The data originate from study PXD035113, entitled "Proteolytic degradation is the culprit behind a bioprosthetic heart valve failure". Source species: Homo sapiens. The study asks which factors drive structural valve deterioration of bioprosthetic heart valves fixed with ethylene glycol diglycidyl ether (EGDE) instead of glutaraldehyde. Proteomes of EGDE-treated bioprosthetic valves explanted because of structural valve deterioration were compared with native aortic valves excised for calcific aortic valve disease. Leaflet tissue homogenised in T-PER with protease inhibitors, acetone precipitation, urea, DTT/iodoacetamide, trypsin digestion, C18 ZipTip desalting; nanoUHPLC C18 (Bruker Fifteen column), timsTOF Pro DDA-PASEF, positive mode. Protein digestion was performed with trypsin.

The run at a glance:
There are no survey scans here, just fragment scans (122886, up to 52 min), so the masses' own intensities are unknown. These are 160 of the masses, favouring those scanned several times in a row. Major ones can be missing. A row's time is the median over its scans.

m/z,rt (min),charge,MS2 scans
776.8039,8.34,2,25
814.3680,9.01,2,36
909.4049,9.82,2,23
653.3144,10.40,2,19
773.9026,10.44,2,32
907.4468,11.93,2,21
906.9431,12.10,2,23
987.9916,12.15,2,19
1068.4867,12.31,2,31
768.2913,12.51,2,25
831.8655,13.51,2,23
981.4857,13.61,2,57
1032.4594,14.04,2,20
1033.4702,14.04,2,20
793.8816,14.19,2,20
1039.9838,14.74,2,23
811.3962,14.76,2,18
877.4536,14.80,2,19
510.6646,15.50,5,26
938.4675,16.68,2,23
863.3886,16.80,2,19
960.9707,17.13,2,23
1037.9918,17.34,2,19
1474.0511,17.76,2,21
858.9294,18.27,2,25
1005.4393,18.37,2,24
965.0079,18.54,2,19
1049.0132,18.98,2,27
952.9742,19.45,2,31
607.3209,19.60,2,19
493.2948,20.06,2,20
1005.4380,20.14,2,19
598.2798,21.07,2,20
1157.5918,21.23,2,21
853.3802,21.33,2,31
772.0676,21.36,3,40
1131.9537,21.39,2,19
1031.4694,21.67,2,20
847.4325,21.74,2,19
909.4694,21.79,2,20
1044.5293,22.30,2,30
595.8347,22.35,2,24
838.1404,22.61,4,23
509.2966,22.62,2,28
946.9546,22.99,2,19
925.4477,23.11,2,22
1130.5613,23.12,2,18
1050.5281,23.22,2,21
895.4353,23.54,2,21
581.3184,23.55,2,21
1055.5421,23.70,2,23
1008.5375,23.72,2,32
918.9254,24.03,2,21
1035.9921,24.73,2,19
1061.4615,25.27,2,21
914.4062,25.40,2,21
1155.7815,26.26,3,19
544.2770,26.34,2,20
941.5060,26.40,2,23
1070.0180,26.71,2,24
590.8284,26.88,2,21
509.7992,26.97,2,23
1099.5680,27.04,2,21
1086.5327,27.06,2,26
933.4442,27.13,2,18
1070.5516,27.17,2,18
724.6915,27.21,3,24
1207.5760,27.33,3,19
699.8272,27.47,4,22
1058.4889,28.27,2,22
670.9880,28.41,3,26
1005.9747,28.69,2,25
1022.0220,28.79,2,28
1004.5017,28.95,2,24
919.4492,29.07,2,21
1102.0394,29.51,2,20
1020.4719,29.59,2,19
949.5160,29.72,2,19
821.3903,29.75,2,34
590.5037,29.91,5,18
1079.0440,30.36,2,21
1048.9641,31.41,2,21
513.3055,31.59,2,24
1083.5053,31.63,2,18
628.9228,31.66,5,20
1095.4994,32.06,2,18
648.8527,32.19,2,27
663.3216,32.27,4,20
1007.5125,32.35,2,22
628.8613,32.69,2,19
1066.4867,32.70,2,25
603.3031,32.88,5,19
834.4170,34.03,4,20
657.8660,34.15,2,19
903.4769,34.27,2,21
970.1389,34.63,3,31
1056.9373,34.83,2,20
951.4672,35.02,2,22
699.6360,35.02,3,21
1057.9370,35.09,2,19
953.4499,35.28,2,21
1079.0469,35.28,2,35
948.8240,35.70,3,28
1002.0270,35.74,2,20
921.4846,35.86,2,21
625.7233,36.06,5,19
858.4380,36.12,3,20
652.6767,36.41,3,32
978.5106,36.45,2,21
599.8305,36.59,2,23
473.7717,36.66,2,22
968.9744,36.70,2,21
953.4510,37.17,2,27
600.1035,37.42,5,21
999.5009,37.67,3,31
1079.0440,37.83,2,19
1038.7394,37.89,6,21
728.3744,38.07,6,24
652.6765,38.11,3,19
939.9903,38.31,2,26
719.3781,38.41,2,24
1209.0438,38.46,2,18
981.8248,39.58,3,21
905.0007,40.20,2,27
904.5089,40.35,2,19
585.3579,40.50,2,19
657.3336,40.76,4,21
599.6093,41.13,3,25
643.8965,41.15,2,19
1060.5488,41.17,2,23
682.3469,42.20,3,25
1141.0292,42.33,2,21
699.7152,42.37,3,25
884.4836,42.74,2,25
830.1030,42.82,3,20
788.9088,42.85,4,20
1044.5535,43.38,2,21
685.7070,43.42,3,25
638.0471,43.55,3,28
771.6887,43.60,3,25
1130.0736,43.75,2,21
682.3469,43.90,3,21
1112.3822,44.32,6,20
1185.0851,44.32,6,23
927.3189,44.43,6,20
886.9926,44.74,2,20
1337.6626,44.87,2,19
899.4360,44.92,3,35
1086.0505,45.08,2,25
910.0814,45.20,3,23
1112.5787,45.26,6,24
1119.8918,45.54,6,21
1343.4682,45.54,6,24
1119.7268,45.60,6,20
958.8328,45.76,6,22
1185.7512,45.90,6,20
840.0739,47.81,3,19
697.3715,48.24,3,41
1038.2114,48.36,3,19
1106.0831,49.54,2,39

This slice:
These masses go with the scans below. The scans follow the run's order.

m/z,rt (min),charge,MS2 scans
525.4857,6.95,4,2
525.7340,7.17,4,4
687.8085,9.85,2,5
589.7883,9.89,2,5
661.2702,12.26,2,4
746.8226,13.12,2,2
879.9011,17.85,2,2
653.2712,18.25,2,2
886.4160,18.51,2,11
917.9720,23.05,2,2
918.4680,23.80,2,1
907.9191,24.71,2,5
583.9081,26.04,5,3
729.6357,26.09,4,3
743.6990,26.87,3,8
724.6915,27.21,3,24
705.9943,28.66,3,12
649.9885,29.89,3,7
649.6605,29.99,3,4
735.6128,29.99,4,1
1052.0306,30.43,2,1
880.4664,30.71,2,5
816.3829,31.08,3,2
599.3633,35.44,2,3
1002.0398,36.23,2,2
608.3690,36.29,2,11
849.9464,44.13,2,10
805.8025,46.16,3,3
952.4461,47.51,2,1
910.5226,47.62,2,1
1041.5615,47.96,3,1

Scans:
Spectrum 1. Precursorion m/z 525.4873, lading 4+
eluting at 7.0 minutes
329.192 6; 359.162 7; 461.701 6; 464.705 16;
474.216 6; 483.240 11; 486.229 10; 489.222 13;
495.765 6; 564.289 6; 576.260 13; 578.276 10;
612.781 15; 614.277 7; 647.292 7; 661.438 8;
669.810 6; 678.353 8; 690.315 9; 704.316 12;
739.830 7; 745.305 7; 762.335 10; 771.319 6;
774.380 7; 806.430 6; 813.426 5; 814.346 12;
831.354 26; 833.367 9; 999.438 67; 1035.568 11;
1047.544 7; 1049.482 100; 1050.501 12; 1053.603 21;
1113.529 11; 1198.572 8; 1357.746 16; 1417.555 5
Putative peptide: RREC[Carbamidomethyl]DNPAPQNGGASC[Carbamidomethyl]PGR
Conf.: 0.99
Peak assignments:
mz,ion
329.192,y_3
489.222,y_4
576.260,y_5
647.292,y_6
704.316,y_7
359.162,b_5++
831.354,b_6
464.705,b_7++
999.438,b_8
612.781,b_10++
669.810,b_11++
762.335,b_14++

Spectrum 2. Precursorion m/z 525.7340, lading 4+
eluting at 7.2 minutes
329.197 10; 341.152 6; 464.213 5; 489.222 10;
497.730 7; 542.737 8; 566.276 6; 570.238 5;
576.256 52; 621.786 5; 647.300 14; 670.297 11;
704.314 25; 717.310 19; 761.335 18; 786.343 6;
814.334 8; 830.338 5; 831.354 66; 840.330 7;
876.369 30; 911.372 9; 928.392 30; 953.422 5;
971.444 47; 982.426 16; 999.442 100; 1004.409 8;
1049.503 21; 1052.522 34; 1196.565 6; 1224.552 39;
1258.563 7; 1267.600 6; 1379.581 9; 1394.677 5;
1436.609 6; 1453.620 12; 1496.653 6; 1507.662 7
Relative to scan 1, this peptide measures about 0.99 Da heavier. The peaks in common include that scan's b_6, b_8, y_3, y_4, y_5, y_6 and y_7. Moved by the same mass, divided by the ion's charge: that scan's b_11++ to 670.297.
Putative peptide: RREC[Carbamidomethyl]DNPAPQN[Deamidated]GGASC[Carbamidomethyl]PGR
Conf.: 0.98
Peak assignments:
mz,ion
329.197,y_3
489.222,y_4
576.256,y_5
647.300,y_6
704.314,y_7
761.335,y_8
876.369,y_9
1004.409,y_10
717.310,b_5
831.354,b_6
928.392,b_7
999.442,b_8
1224.552,b_10
670.297,b_11++
1453.620,b_13
814.334,b_6-NH3
911.372,b_7-NH3
982.426,b_8-NH3
1379.581,b_12-NH3
1436.609,b_13-NH3
971.444,a_8
1196.565,a_10

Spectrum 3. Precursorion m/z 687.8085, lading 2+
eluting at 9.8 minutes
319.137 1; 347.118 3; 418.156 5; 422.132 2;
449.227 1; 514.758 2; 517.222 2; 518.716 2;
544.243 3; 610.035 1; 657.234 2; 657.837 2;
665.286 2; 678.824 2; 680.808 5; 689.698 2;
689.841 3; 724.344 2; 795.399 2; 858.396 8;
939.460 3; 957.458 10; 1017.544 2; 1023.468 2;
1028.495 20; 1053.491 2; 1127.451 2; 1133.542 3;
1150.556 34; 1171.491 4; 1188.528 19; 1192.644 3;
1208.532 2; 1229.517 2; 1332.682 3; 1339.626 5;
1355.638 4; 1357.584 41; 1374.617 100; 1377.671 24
Putative peptide: WC[Carbamidomethyl]AVSEH[Carbamidomethyl]EATK
Conf.: 0.45
Runners-up: WC[Carbamidomethyl]AVSE[Carbamidomethyl]HEATK [0.15]; WC[Carbamidomethyl]AVSEHE[Carbamidomethyl]ATK [0.15]
Peak assignments for the leading candidate:
mz,ion
858.396,y_7
957.458,y_8
1028.495,y_9
514.758,y_9++
1188.528,y_10
347.118,b_2
418.156,b_3
517.222,b_4
1127.451,b_9
939.460,y_8-H2O
1171.491,y_10-NH3
1374.617,precursor

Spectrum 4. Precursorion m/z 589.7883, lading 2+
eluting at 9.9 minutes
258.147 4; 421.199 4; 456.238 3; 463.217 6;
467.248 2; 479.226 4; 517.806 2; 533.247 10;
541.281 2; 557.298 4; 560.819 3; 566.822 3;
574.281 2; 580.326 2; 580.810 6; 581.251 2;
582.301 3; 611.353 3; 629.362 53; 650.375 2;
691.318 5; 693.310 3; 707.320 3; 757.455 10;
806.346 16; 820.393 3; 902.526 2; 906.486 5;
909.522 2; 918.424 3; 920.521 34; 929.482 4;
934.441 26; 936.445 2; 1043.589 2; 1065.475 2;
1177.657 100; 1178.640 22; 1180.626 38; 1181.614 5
Putative peptide: IMKDLDQC[Carbamidomethyl]R
Conf.: 0.99
Peak assignments:
mz,ion
463.217,y_3
691.318,y_5
806.346,y_6
934.441,y_7
1065.475,y_8
533.247,y_8++

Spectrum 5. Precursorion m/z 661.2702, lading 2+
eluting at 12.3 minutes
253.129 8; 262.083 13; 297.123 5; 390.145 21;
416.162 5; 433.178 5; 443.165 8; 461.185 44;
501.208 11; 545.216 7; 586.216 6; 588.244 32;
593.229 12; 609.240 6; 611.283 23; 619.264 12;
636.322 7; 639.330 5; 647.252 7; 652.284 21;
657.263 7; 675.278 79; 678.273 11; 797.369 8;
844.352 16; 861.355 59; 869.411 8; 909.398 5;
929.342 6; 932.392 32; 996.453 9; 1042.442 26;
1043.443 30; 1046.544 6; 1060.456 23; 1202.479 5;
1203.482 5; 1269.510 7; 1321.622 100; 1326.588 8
Putative peptide: TC[Carbamidomethyl]QAWSSM[Oxidation]TPH
Conf.: 0.98
Peak assignments:
mz,ion
253.129,y_2
501.208,y_4
588.244,y_5
675.278,y_6
861.355,y_7
932.392,y_8
1060.456,y_9
262.083,b_2
390.145,b_3
461.185,b_4
647.252,b_5
657.263,y_6-H2O
996.453,y_9-CH4SO
1042.442,y_9-H2O
1043.443,y_9-NH3
1202.479,y_10-H2O
443.165,b_4-H2O
619.264,a_5
433.178,int(SM[Oxidation]TP)
1203.482,y_10-H2O isotope

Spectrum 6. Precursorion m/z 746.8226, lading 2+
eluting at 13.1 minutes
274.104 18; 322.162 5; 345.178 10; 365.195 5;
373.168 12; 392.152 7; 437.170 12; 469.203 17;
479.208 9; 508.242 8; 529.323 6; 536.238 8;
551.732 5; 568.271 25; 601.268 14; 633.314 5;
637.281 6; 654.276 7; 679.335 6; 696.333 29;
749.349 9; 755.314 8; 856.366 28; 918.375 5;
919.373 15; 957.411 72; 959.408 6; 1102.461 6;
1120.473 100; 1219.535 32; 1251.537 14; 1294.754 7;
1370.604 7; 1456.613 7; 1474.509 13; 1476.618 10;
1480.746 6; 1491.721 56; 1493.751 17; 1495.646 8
Putative peptide: SGEVYTC[Carbamidomethyl]QVEHPS
Conf.: 0.99
Peak assignments:
mz,ion
469.203,y_4
568.271,y_5
696.333,y_6
856.366,y_7
957.411,y_8
479.208,y_8++
1120.473,y_9
1219.535,y_10
274.104,b_3
373.168,b_4
536.238,b_5
637.281,b_6
1102.461,y_9-H2O
551.732,y_9-H2O++
601.268,y_10-H2O++
345.178,a_4
508.242,a_5

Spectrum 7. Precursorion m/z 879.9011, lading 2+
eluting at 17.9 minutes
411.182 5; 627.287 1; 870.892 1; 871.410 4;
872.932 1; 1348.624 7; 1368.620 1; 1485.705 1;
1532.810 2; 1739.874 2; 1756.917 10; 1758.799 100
Putative peptide: C[Carbamidomethyl]IHPC[Carbamidomethyl]IITEENMNK
Conf.: 0.60
Peak assignments:
mz,ion
1348.624,y_11
1485.705,y_12
411.182,b_3
627.287,b_10++
870.892,precursor-H2O++
1758.799,precursor

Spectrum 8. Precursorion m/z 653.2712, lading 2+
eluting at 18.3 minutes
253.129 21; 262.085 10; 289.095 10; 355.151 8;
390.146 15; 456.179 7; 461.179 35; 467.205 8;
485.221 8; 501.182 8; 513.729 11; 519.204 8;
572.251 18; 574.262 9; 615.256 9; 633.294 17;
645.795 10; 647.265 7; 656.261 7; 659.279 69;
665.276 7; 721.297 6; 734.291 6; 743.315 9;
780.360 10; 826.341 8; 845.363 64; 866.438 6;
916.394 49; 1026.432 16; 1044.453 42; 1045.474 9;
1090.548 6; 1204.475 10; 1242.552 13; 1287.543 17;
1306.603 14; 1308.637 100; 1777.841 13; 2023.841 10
Compared with scan 5, this peptide measures about 16.00 Da lighter. Recurring here: that scan's b_2, b_3, b_4, b_5 and y_2. Moved by the same mass: scan 5's y_4 to 485.221, y_5 to 572.251, y_6 to 659.279, y_7 to 845.363, y_8 to 916.394.
Putative peptide: TC[Carbamidomethyl]QAWSSMTPH
Conf.: 0.99
Peak assignments:
mz,ion
253.129,y_2
485.221,y_4
572.251,y_5
659.279,y_6
845.363,y_7
916.394,y_8
1044.453,y_9
1204.475,y_10
262.085,b_2
390.146,b_3
461.179,b_4
647.265,b_5
734.291,b_6
467.205,y_4-H2O
1026.432,y_9-H2O
513.729,y_9-H2O++
289.095,int(C[Carbamidomethyl]Q)

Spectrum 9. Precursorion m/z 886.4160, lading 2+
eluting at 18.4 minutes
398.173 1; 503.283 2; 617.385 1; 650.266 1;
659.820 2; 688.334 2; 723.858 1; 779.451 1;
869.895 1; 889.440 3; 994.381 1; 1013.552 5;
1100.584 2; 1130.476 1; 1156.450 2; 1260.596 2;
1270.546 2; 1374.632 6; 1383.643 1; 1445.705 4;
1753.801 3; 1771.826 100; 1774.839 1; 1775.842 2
Putative peptide: YYAGGC[Carbamidomethyl]SPHYILNTR
Conf.: 0.99
Peak assignments:
mz,ion
779.451,y_6
1013.552,y_8
1100.584,y_9
1260.596,y_10
1374.632,y_12
1445.705,y_13
398.173,b_3
1156.450,b_10
1771.826,precursor

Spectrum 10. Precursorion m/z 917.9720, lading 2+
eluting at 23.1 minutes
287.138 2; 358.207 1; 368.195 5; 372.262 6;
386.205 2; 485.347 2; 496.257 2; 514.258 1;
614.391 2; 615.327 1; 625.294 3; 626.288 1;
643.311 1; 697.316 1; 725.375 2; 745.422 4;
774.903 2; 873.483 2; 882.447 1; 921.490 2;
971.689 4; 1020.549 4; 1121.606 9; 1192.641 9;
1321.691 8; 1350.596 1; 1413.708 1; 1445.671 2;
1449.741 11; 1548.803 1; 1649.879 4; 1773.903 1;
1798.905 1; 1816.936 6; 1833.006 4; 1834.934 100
Putative peptide: ANTVQEATFQMELPKK
Conf.: 0.99
Peak assignments:
mz,ion
372.262,y_3
485.347,y_4
614.391,y_5
745.422,y_6
873.483,y_7
1020.549,y_8
1121.606,y_9
1192.641,y_10
1321.691,y_11
1449.741,y_12
725.375,y_12++
1548.803,y_13
774.903,y_13++
1649.879,y_14
882.447,y_15++
287.138,b_3
386.205,b_4
514.258,b_5
643.311,b_6
1350.596,b_12
368.195,b_4-H2O
496.257,b_5-H2O
625.294,b_6-H2O
626.288,b_6-NH3
697.316,b_7-NH3
1445.671,b_13-H2O
358.207,a_4
1834.934,precursor

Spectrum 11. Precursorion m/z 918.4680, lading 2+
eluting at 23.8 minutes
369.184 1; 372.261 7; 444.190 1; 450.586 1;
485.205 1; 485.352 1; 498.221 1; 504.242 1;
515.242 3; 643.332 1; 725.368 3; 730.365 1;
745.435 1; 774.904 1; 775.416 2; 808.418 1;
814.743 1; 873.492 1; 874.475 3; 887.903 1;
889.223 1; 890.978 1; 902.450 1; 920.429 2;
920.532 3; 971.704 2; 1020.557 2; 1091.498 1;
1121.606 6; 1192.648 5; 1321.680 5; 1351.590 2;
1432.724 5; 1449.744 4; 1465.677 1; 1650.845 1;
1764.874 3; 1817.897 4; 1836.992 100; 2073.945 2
Relative to scan 10, this peptide measures about 0.99 Da heavier. The peaks in common include that scan's y_7, y_8, y_9, y_10, y_11, y_12, y_12++ and y_13++. Shifted by that mass: scan 10's b_5 to 515.242, b_12 to 1351.590.
Putative peptide: AN[Deamidated]TVQEATFQMELPKK
Conf.: 0.75
Peak assignments:
mz,ion
372.261,y_3
485.352,y_4
745.435,y_6
873.492,y_7
1020.557,y_8
1121.606,y_9
1192.648,y_10
1321.680,y_11
1449.744,y_12
725.368,y_12++
774.904,y_13++
1764.874,y_15
515.242,b_5
1091.498,b_10
1351.590,b_12
1432.724,y_12-NH3
369.184,b_4-H2O
498.221,b_5-NH3

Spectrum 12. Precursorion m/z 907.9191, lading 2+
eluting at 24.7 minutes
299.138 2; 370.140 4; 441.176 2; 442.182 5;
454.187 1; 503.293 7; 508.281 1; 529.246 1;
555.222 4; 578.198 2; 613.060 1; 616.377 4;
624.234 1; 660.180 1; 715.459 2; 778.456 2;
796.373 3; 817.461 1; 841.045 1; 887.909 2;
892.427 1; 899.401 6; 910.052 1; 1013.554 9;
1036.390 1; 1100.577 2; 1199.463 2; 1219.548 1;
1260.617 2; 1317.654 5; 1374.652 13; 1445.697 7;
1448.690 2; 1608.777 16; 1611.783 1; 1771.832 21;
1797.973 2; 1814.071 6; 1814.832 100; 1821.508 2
Compared with scan 9, this peptide measures about 43.01 Da heavier. Shared peaks include scan 9's y_8, y_9, y_10, y_12 and y_13. Shifted by that mass: that scan's b_3 to 441.176, b_10 to 1199.463.
Putative peptide: [Carbamyl]-YYAGGC[Carbamidomethyl]SPHYILNTR
Conf.: 0.85
Peak assignments:
mz,ion
503.293,y_4
616.377,y_5
1013.554,y_8
1100.577,y_9
1260.617,y_10
1317.654,y_11
1374.652,y_12
1445.697,y_13
1608.777,y_14
370.140,b_2
441.176,b_3
555.222,b_5
1036.390,b_9
1199.463,b_10
796.373,y_14-NH3++
899.401,precursor-NH3++
1814.832,precursor

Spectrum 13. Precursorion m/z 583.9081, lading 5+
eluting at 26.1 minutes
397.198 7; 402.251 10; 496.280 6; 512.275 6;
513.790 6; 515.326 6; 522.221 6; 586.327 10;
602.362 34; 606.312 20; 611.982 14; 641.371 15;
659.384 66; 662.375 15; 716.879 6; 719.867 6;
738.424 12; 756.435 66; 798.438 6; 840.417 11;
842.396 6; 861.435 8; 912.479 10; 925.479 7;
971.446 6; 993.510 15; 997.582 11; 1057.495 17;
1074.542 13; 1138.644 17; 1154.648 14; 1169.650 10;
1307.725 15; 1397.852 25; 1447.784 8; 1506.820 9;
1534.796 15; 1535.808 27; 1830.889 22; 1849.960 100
Putative peptide: KGPLQHHNLLVC[Carbamidomethyl]HVTDFYPGSIQVR
Conf.: 0.90
Peak assignments:
mz,ion
402.251,y_3
515.326,y_4
602.362,y_5
659.384,y_6
756.435,y_7
798.438,b_7
912.479,b_8
1138.644,b_10
1534.796,b_13
512.275,b_13+++
1849.960,b_16
925.479,b_16++
641.371,y_6-H2O
738.424,y_7-H2O
993.510,y_17-H2O++
1506.820,a_13
1535.808,b_13 isotope

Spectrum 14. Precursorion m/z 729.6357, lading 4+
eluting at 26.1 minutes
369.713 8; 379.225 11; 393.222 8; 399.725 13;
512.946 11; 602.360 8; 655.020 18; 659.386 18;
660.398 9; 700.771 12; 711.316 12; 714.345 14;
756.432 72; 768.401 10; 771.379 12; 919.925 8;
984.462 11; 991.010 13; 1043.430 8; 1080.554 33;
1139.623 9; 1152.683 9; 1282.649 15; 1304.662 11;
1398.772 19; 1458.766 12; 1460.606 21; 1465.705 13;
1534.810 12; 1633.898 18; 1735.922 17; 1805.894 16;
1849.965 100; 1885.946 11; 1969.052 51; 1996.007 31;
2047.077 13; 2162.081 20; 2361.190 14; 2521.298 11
The same neutral mass as scan 13, at another charge and at about the same time. Recurring here: scan 13's b_13, b_16, y_5, y_6 and y_7.
Putative peptide: KGPLQHHNLLVC[Carbamidomethyl]HVTDFYPGSIQVR
Conf.: 0.90
Peak assignments:
mz,ion
602.360,y_5
659.386,y_6
756.432,y_7
1282.649,y_11
399.725,b_7++
1534.810,b_13
1633.898,b_14
1849.965,b_16
1080.554,b_18++
369.713,y_7-H2O++

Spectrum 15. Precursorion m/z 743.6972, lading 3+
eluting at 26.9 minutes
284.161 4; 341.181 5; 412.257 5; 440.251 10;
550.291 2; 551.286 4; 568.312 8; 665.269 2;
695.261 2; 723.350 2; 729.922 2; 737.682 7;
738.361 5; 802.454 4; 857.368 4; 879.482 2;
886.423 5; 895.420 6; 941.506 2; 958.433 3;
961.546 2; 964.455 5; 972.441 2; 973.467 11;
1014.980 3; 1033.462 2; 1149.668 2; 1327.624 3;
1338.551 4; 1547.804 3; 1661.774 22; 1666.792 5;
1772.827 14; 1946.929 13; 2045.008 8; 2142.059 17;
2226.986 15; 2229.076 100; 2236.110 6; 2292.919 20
Putative peptide: SPVGVQPILNEHTFC[Carbamidomethyl]AGM[Carbamidomethyl]SK
Conf.: 0.30
Peak assignments:
mz,ion
857.368,y_7
1338.551,y_11
1661.774,y_14
895.420,y_15++
973.467,y_17++
2045.008,y_18
2142.059,y_19
284.161,b_3
341.181,b_4
440.251,b_5
568.312,b_6
1772.827,y_15-NH3
886.423,y_15-H2O++
964.455,y_17-H2O++
550.291,b_6-H2O
551.286,b_6-NH3
1033.462,b_19-NH3++
412.257,a_5
737.682,precursor-H2O+++
2229.076,precursor

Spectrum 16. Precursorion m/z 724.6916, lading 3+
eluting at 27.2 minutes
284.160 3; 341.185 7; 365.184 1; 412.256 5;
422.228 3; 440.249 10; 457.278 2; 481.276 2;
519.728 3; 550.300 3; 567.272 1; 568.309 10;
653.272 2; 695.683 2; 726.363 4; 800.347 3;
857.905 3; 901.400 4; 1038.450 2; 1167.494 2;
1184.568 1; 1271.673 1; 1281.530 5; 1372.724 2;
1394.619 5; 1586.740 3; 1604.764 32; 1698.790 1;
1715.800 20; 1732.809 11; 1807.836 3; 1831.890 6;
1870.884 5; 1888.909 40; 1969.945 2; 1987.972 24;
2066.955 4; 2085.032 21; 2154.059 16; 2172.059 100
Putative peptide: SPVGVQPILNEHTFC[Carbamidomethyl]AGMSK
Conf.: 0.99
Peak assignments:
mz,ion
365.184,y_3
653.272,y_6
800.347,y_7
901.400,y_8
1038.450,y_9
519.728,y_9++
1167.494,y_10
1281.530,y_11
1394.619,y_12
1604.764,y_14
1732.809,y_15
1831.890,y_16
1888.909,y_17
1987.972,y_18
2085.032,y_19
695.683,y_19+++
284.160,b_3
341.185,b_4
440.249,b_5
568.309,b_6
1271.673,b_12
1372.724,b_13
1586.740,y_14-H2O
1715.800,y_15-NH3
857.905,y_15-H2O++
1870.884,y_17-H2O
1969.945,y_18-H2O
550.300,b_6-H2O
412.256,a_5
2172.059,precursor
481.276,int(PVGVQ)

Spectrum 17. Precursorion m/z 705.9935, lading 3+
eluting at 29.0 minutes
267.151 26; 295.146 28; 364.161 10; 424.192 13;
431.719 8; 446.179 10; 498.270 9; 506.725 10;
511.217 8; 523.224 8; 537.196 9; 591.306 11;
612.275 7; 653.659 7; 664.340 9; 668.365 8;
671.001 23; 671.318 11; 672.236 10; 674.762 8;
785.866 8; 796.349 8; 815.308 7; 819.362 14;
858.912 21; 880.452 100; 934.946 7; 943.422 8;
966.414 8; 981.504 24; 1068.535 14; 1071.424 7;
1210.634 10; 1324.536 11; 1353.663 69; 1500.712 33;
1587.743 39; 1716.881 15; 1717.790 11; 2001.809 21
Putative peptide: unassigned

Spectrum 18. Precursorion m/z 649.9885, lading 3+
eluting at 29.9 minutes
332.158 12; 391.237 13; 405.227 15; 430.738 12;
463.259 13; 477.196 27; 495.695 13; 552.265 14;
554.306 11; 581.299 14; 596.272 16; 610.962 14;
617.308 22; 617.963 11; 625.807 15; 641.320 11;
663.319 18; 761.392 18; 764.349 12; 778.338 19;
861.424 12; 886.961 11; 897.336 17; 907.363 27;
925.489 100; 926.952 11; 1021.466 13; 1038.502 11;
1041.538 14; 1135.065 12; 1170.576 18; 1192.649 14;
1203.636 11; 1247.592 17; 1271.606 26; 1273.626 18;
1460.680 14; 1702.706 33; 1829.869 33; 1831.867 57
Putative peptide: no confident match

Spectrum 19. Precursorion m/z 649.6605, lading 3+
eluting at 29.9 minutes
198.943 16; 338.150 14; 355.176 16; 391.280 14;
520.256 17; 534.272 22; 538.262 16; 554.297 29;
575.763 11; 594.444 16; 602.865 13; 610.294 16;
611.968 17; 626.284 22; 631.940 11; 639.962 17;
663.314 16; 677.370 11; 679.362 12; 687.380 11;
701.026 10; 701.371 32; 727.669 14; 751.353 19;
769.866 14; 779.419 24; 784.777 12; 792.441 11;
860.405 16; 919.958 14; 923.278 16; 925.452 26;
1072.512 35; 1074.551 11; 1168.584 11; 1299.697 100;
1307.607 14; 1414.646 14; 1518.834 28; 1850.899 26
Putative peptide: VQEAHLTED[Dehydrated]QIFYFPK
Conf.: 0.15
Runners-up: VQEAHLTE[Dehydrated]DQIFYFPK [0.15]
Peak assignments for the leading candidate:
mz,ion
554.297,y_4
701.371,y_5
520.256,y_8++
1168.584,y_9
779.419,b_7
769.866,b_13-H2O++

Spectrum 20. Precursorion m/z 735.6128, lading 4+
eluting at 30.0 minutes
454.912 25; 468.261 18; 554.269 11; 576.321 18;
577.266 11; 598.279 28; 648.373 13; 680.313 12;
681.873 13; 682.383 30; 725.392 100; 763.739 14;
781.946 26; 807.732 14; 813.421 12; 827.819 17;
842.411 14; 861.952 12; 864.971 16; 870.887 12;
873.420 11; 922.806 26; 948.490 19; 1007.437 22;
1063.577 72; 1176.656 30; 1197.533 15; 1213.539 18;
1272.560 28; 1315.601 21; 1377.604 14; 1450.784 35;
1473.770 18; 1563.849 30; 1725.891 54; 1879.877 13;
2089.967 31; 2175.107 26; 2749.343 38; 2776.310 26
Putative peptide: SSQSLVHSDGN[Deamidated]TYLSWLQQRPGQPPR
Conf.: 0.50
Runners-up: SSQSLVHSDGNTYLSWLQQRPGQPPR isolated at M+1 [0.20]; SSQ[Deamidated]SLVHSDGNTYLSWLQQRPGQPPR [0.15]
Peak assignments for the leading candidate:
mz,ion
468.261,y_8++
1063.577,y_9
1176.656,y_10
681.873,y_11++
454.912,y_11+++
725.392,y_12++
781.946,y_13++
1725.891,y_14
1377.604,b_13

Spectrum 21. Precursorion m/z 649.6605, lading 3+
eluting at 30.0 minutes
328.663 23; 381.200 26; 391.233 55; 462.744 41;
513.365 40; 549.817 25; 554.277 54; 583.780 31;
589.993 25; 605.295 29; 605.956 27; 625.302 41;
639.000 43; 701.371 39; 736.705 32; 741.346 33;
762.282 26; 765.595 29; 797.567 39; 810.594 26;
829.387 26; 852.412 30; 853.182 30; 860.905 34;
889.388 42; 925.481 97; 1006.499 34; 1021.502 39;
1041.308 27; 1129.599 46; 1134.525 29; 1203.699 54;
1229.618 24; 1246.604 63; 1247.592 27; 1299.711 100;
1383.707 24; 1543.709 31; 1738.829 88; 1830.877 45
Putative peptide: no reliable match

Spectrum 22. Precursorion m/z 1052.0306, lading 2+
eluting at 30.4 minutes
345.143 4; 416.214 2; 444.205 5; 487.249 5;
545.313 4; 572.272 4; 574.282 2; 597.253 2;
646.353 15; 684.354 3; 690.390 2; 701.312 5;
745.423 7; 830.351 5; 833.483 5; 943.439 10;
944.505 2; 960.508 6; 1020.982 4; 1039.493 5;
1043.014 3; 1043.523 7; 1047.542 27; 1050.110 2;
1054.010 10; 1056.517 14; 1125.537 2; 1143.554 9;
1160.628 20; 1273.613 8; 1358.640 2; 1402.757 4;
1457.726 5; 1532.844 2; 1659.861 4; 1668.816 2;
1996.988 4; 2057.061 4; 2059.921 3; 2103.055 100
Putative peptide: SEQVQEELLSSQVTQELR
Conf.: 0.99
Peak assignments:
mz,ion
545.313,y_4
646.353,y_5
745.423,y_6
960.508,y_8
1047.542,y_9
1160.628,y_10
1402.757,y_12
1659.861,y_14
345.143,b_3
444.205,b_4
572.272,b_5
701.312,b_6
830.351,b_7
943.439,b_8
1056.517,b_9
1143.554,b_10
1358.640,b_12
1457.726,b_13
1039.493,b_9-NH3
1125.537,b_10-H2O
1668.816,b_15-H2O
416.214,a_4
1043.014,precursor-H2O++
1043.523,precursor-NH3++
2103.055,precursor

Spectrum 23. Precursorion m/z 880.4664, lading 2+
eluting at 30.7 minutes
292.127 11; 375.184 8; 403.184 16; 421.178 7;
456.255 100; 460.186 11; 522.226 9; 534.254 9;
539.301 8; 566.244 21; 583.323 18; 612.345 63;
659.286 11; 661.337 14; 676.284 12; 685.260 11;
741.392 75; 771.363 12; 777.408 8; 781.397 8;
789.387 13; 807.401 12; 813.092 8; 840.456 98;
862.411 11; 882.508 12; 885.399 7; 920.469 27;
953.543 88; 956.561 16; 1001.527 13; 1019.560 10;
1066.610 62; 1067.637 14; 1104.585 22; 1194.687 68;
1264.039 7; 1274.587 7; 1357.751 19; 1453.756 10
Putative peptide: unassigned

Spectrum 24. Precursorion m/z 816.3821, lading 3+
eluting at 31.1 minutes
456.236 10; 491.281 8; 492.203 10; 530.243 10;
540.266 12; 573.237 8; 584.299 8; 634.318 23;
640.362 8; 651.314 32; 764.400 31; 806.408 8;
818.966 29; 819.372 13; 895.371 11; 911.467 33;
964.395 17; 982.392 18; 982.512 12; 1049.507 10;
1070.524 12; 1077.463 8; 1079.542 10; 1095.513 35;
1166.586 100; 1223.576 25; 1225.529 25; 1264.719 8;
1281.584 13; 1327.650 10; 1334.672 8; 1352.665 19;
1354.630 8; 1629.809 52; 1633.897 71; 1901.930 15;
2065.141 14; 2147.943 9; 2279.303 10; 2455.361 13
Putative peptide: VTVSC[Carbamidomethyl]SGGM[Oxidation]SLEGPSAFLC[Carbamidomethyl]GSSLK
Conf.: 0.90
Peak assignments:
mz,ion
491.281,y_5
651.314,y_6
764.400,y_7
911.467,y_8
456.236,y_8++
982.512,y_9
1166.586,y_11
1352.665,y_13
2147.943,y_21
895.371,b_9
982.392,b_10
964.395,b_10-H2O
1077.463,b_11-H2O

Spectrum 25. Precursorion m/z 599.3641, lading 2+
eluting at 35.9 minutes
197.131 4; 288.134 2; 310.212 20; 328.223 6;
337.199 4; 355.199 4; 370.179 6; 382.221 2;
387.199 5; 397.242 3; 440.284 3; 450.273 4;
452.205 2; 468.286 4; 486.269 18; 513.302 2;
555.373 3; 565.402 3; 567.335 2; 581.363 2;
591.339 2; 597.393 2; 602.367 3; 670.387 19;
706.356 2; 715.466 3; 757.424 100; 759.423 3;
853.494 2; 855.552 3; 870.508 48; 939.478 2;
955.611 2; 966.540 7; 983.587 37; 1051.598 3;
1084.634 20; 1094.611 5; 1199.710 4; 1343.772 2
Putative peptide: ITLLSALVET[Dehydrated]R
Conf.: 0.60
Runners-up: ITLLSALVE[Dehydrated]TR [0.30]
Peak assignments for the leading candidate:
mz,ion
387.199,y_3
486.269,y_4
670.387,y_6
757.424,y_7
870.508,y_8
983.587,y_9
1084.634,y_10
328.223,b_3
197.131,b_2-H2O
310.212,b_3-H2O
581.363,b_6-H2O

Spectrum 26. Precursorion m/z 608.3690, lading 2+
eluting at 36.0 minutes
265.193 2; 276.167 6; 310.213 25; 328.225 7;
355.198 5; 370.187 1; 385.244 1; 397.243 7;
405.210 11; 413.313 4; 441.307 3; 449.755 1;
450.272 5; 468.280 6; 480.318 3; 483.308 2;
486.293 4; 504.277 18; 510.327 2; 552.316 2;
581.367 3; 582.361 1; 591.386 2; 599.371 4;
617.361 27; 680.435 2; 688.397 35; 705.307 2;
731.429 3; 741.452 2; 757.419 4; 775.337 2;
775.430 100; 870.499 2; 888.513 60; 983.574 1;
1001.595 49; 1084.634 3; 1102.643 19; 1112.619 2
Putative peptide: ITLLSALVETR
Conf.: 0.99
Peak assignments:
mz,ion
276.167,y_2
405.210,y_3
504.277,y_4
617.361,y_5
688.397,y_6
775.430,y_7
888.513,y_8
1001.595,y_9
1102.643,y_10
328.225,b_3
441.307,b_4
599.371,b_6
757.419,y_7-H2O
870.499,y_8-H2O
1084.634,y_10-H2O
310.213,b_3-H2O
510.327,b_5-H2O
581.367,b_6-H2O
413.313,a_4
385.244,int(LLSA)

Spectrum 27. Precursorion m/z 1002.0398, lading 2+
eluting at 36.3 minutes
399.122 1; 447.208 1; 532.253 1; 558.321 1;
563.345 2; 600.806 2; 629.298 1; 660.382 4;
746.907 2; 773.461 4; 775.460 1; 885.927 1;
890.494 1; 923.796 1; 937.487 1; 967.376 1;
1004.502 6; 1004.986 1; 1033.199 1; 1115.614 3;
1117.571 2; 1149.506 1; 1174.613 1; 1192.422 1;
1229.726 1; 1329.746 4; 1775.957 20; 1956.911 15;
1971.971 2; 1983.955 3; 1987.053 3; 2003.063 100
Putative peptide: GAVPWYTINLDLPPYKR
Conf.: 0.90
Peak assignments:
mz,ion
660.382,y_5
773.461,y_6
1115.614,y_9
558.321,y_9++
1329.746,y_11
746.907,y_12++
1775.957,y_14
2003.063,precursor

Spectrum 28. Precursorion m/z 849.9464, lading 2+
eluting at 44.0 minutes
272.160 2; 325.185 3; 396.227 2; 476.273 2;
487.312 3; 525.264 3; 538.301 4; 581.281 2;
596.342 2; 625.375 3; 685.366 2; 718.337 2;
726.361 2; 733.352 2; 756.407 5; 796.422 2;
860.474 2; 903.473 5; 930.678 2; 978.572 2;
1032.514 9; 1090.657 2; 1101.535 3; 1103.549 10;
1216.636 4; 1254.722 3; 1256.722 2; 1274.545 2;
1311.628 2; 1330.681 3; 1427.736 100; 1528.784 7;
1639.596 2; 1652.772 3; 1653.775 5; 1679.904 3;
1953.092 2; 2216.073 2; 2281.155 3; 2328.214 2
Putative peptide: [Carbamidomethyl]-ITPNLAEFAFSLYR
Conf.: 0.90
Peak assignments:
mz,ion
538.301,y_4
685.366,y_5
756.407,y_6
903.473,y_7
1032.514,y_8
1103.549,y_9
1216.636,y_10
1330.681,y_11
1427.736,y_12
1528.784,y_13
272.160,b_2
596.342,b_5
796.422,b_7
325.185,int(PNL)
396.227,int(PNLA)
525.264,int(PNLAE)

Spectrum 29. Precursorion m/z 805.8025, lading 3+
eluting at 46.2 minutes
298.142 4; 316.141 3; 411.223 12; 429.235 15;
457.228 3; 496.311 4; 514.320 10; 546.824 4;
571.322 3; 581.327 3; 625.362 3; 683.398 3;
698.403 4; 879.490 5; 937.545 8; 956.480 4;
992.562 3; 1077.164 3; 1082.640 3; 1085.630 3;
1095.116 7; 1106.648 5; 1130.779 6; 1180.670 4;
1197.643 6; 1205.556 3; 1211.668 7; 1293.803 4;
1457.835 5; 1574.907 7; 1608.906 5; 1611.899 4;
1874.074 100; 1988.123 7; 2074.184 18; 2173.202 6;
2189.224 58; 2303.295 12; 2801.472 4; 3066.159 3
Putative peptide: LLDSLPSDTRLVLLNAIYLSAK
Conf.: 0.90
Peak assignments:
mz,ion
581.327,y_5
879.490,y_8
992.562,y_9
1874.074,y_17
937.545,y_17++
2074.184,y_19
2189.224,y_20
1095.116,y_20++
429.235,b_4
1211.668,b_11
411.223,b_4-H2O

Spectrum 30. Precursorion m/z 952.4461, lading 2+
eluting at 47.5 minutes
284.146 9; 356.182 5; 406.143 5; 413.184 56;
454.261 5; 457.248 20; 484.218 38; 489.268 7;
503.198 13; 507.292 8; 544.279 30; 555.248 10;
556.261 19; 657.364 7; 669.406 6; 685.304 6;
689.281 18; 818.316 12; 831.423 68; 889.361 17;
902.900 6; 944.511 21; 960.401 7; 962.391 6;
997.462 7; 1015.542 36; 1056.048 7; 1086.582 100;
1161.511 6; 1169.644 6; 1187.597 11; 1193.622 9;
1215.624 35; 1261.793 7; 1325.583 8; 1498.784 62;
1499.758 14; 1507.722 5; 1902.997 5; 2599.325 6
Putative peptide: [Gln->pyro-Glu]-QYMPWEAALSSLSYFK
Conf.: 0.99
Peak assignments:
mz,ion
457.248,y_3
544.279,y_4
657.364,y_5
831.423,y_7
944.511,y_8
1015.542,y_9
1086.582,y_10
1215.624,y_11
1498.784,y_13
406.143,b_3
503.198,b_4
689.281,b_5
818.316,b_6
889.361,b_7
960.401,b_8
413.184,int(PWE)
484.218,int(PWEA)

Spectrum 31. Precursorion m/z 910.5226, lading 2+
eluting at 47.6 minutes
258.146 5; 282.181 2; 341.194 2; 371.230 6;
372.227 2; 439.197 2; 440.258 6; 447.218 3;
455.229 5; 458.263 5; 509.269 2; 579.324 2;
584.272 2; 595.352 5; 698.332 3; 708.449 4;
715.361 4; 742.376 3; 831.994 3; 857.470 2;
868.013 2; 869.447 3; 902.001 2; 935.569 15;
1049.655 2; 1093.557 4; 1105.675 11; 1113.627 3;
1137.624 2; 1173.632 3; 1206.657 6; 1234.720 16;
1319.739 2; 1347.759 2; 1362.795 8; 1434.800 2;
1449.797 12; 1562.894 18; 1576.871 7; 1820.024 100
Putative peptide: SAVLSQEGINILTHLPK
Conf.: 0.99
Peak assignments:
mz,ion
595.352,y_5
708.449,y_6
935.569,y_8
1105.675,y_10
1234.720,y_11
1449.797,y_13
1562.894,y_14
258.146,b_3
371.230,b_4
458.263,b_5
715.361,b_7
1576.871,b_15
440.258,b_5-H2O
698.332,b_7-NH3
902.001,precursor-NH3++
1820.024,precursor

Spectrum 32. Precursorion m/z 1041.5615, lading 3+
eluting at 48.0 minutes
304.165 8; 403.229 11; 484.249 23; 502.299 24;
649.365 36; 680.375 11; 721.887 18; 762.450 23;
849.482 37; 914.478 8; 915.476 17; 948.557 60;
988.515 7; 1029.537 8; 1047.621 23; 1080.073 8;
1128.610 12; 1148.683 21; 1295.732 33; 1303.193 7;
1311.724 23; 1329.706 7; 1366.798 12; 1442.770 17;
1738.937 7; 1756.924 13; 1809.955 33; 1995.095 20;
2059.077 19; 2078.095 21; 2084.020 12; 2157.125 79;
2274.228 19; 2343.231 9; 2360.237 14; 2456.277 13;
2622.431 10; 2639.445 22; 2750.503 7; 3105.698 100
Putative peptide: AGVQQPVYATIGSGIVNTAFTVVSLFVVER
Conf.: 0.90
Peak assignments:
mz,ion
304.165,y_2
403.229,y_3
502.299,y_4
649.365,y_5
762.450,y_6
849.482,y_7
948.557,y_8
1047.621,y_9
1148.683,y_10
1295.732,y_11
1366.798,y_12
1995.095,y_19
2639.445,y_25
484.249,b_5
680.375,b_7
914.478,b_9
1128.610,b_11
1329.706,b_14
1442.770,b_15
1756.924,b_18
2274.228,b_23
2622.431,y_25-NH3
1311.724,y_25-NH3++
2750.503,y_26-NH3
1738.937,b_18-H2O
1809.955,b_19-H2O
2059.077,b_21-NH3
2157.125,b_22-H2O
2343.231,b_24-H2O
2456.277,b_25-H2O

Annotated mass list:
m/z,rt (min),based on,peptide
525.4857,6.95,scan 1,RREC[Carbamidomethyl]DNPAPQNGGASC[Carbamidomethyl]PGR
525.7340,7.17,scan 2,RREC[Carbamidomethyl]DNPAPQN[Deamidated]GGASC[Carbamidomethyl]PGR
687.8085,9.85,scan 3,WC[Carbamidomethyl]AVSEH[Carbamidomethyl]EATK (only a guess)
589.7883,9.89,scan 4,IMKDLDQC[Carbamidomethyl]R
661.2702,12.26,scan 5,TC[Carbamidomethyl]QAWSSM[Oxidation]TPH
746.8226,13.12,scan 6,SGEVYTC[Carbamidomethyl]QVEHPS
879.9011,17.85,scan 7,C[Carbamidomethyl]IHPC[Carbamidomethyl]IITEENMNK (uncertain)
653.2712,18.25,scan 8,TC[Carbamidomethyl]QAWSSMTPH
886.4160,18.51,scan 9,YYAGGC[Carbamidomethyl]SPHYILNTR
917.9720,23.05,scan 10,ANTVQEATFQMELPKK
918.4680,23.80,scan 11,AN[Deamidated]TVQEATFQMELPKK (uncertain)
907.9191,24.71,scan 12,[Carbamyl]-YYAGGC[Carbamidomethyl]SPHYILNTR
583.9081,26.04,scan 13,KGPLQHHNLLVC[Carbamidomethyl]HVTDFYPGSIQVR
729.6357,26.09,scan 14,KGPLQHHNLLVC[Carbamidomethyl]HVTDFYPGSIQVR
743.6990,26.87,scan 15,SPVGVQPILNEHTFC[Carbamidomethyl]AGM[Carbamidomethyl]SK (only a guess)
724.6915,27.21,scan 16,SPVGVQPILNEHTFC[Carbamidomethyl]AGMSK
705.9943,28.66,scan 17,unassigned
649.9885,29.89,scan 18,unassigned
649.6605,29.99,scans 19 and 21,VQEAHLTED[Dehydrated]QIFYFPK (only a guess)
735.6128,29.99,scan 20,SSQSLVHSDGN[Deamidated]TYLSWLQQRPGQPPR (modification uncertain)
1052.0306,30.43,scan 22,SEQVQEELLSSQVTQELR
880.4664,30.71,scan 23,unassigned
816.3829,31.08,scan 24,VTVSC[Carbamidomethyl]SGGM[Oxidation]SLEGPSAFLC[Carbamidomethyl]GSSLK
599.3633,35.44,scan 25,ITLLSALVET[Dehydrated]R (site uncertain)
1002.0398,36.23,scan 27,GAVPWYTINLDLPPYKR
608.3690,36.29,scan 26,ITLLSALVETR
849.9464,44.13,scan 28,[Carbamidomethyl]-ITPNLAEFAFSLYR
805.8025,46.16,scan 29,LLDSLPSDTRLVLLNAIYLSAK
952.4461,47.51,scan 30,[Gln->pyro-Glu]-QYMPWEAALSSLSYFK
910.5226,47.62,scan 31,SAVLSQEGINILTHLPK
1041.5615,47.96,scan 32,AGVQQPVYATIGSGIVNTAFTVVSLFVVER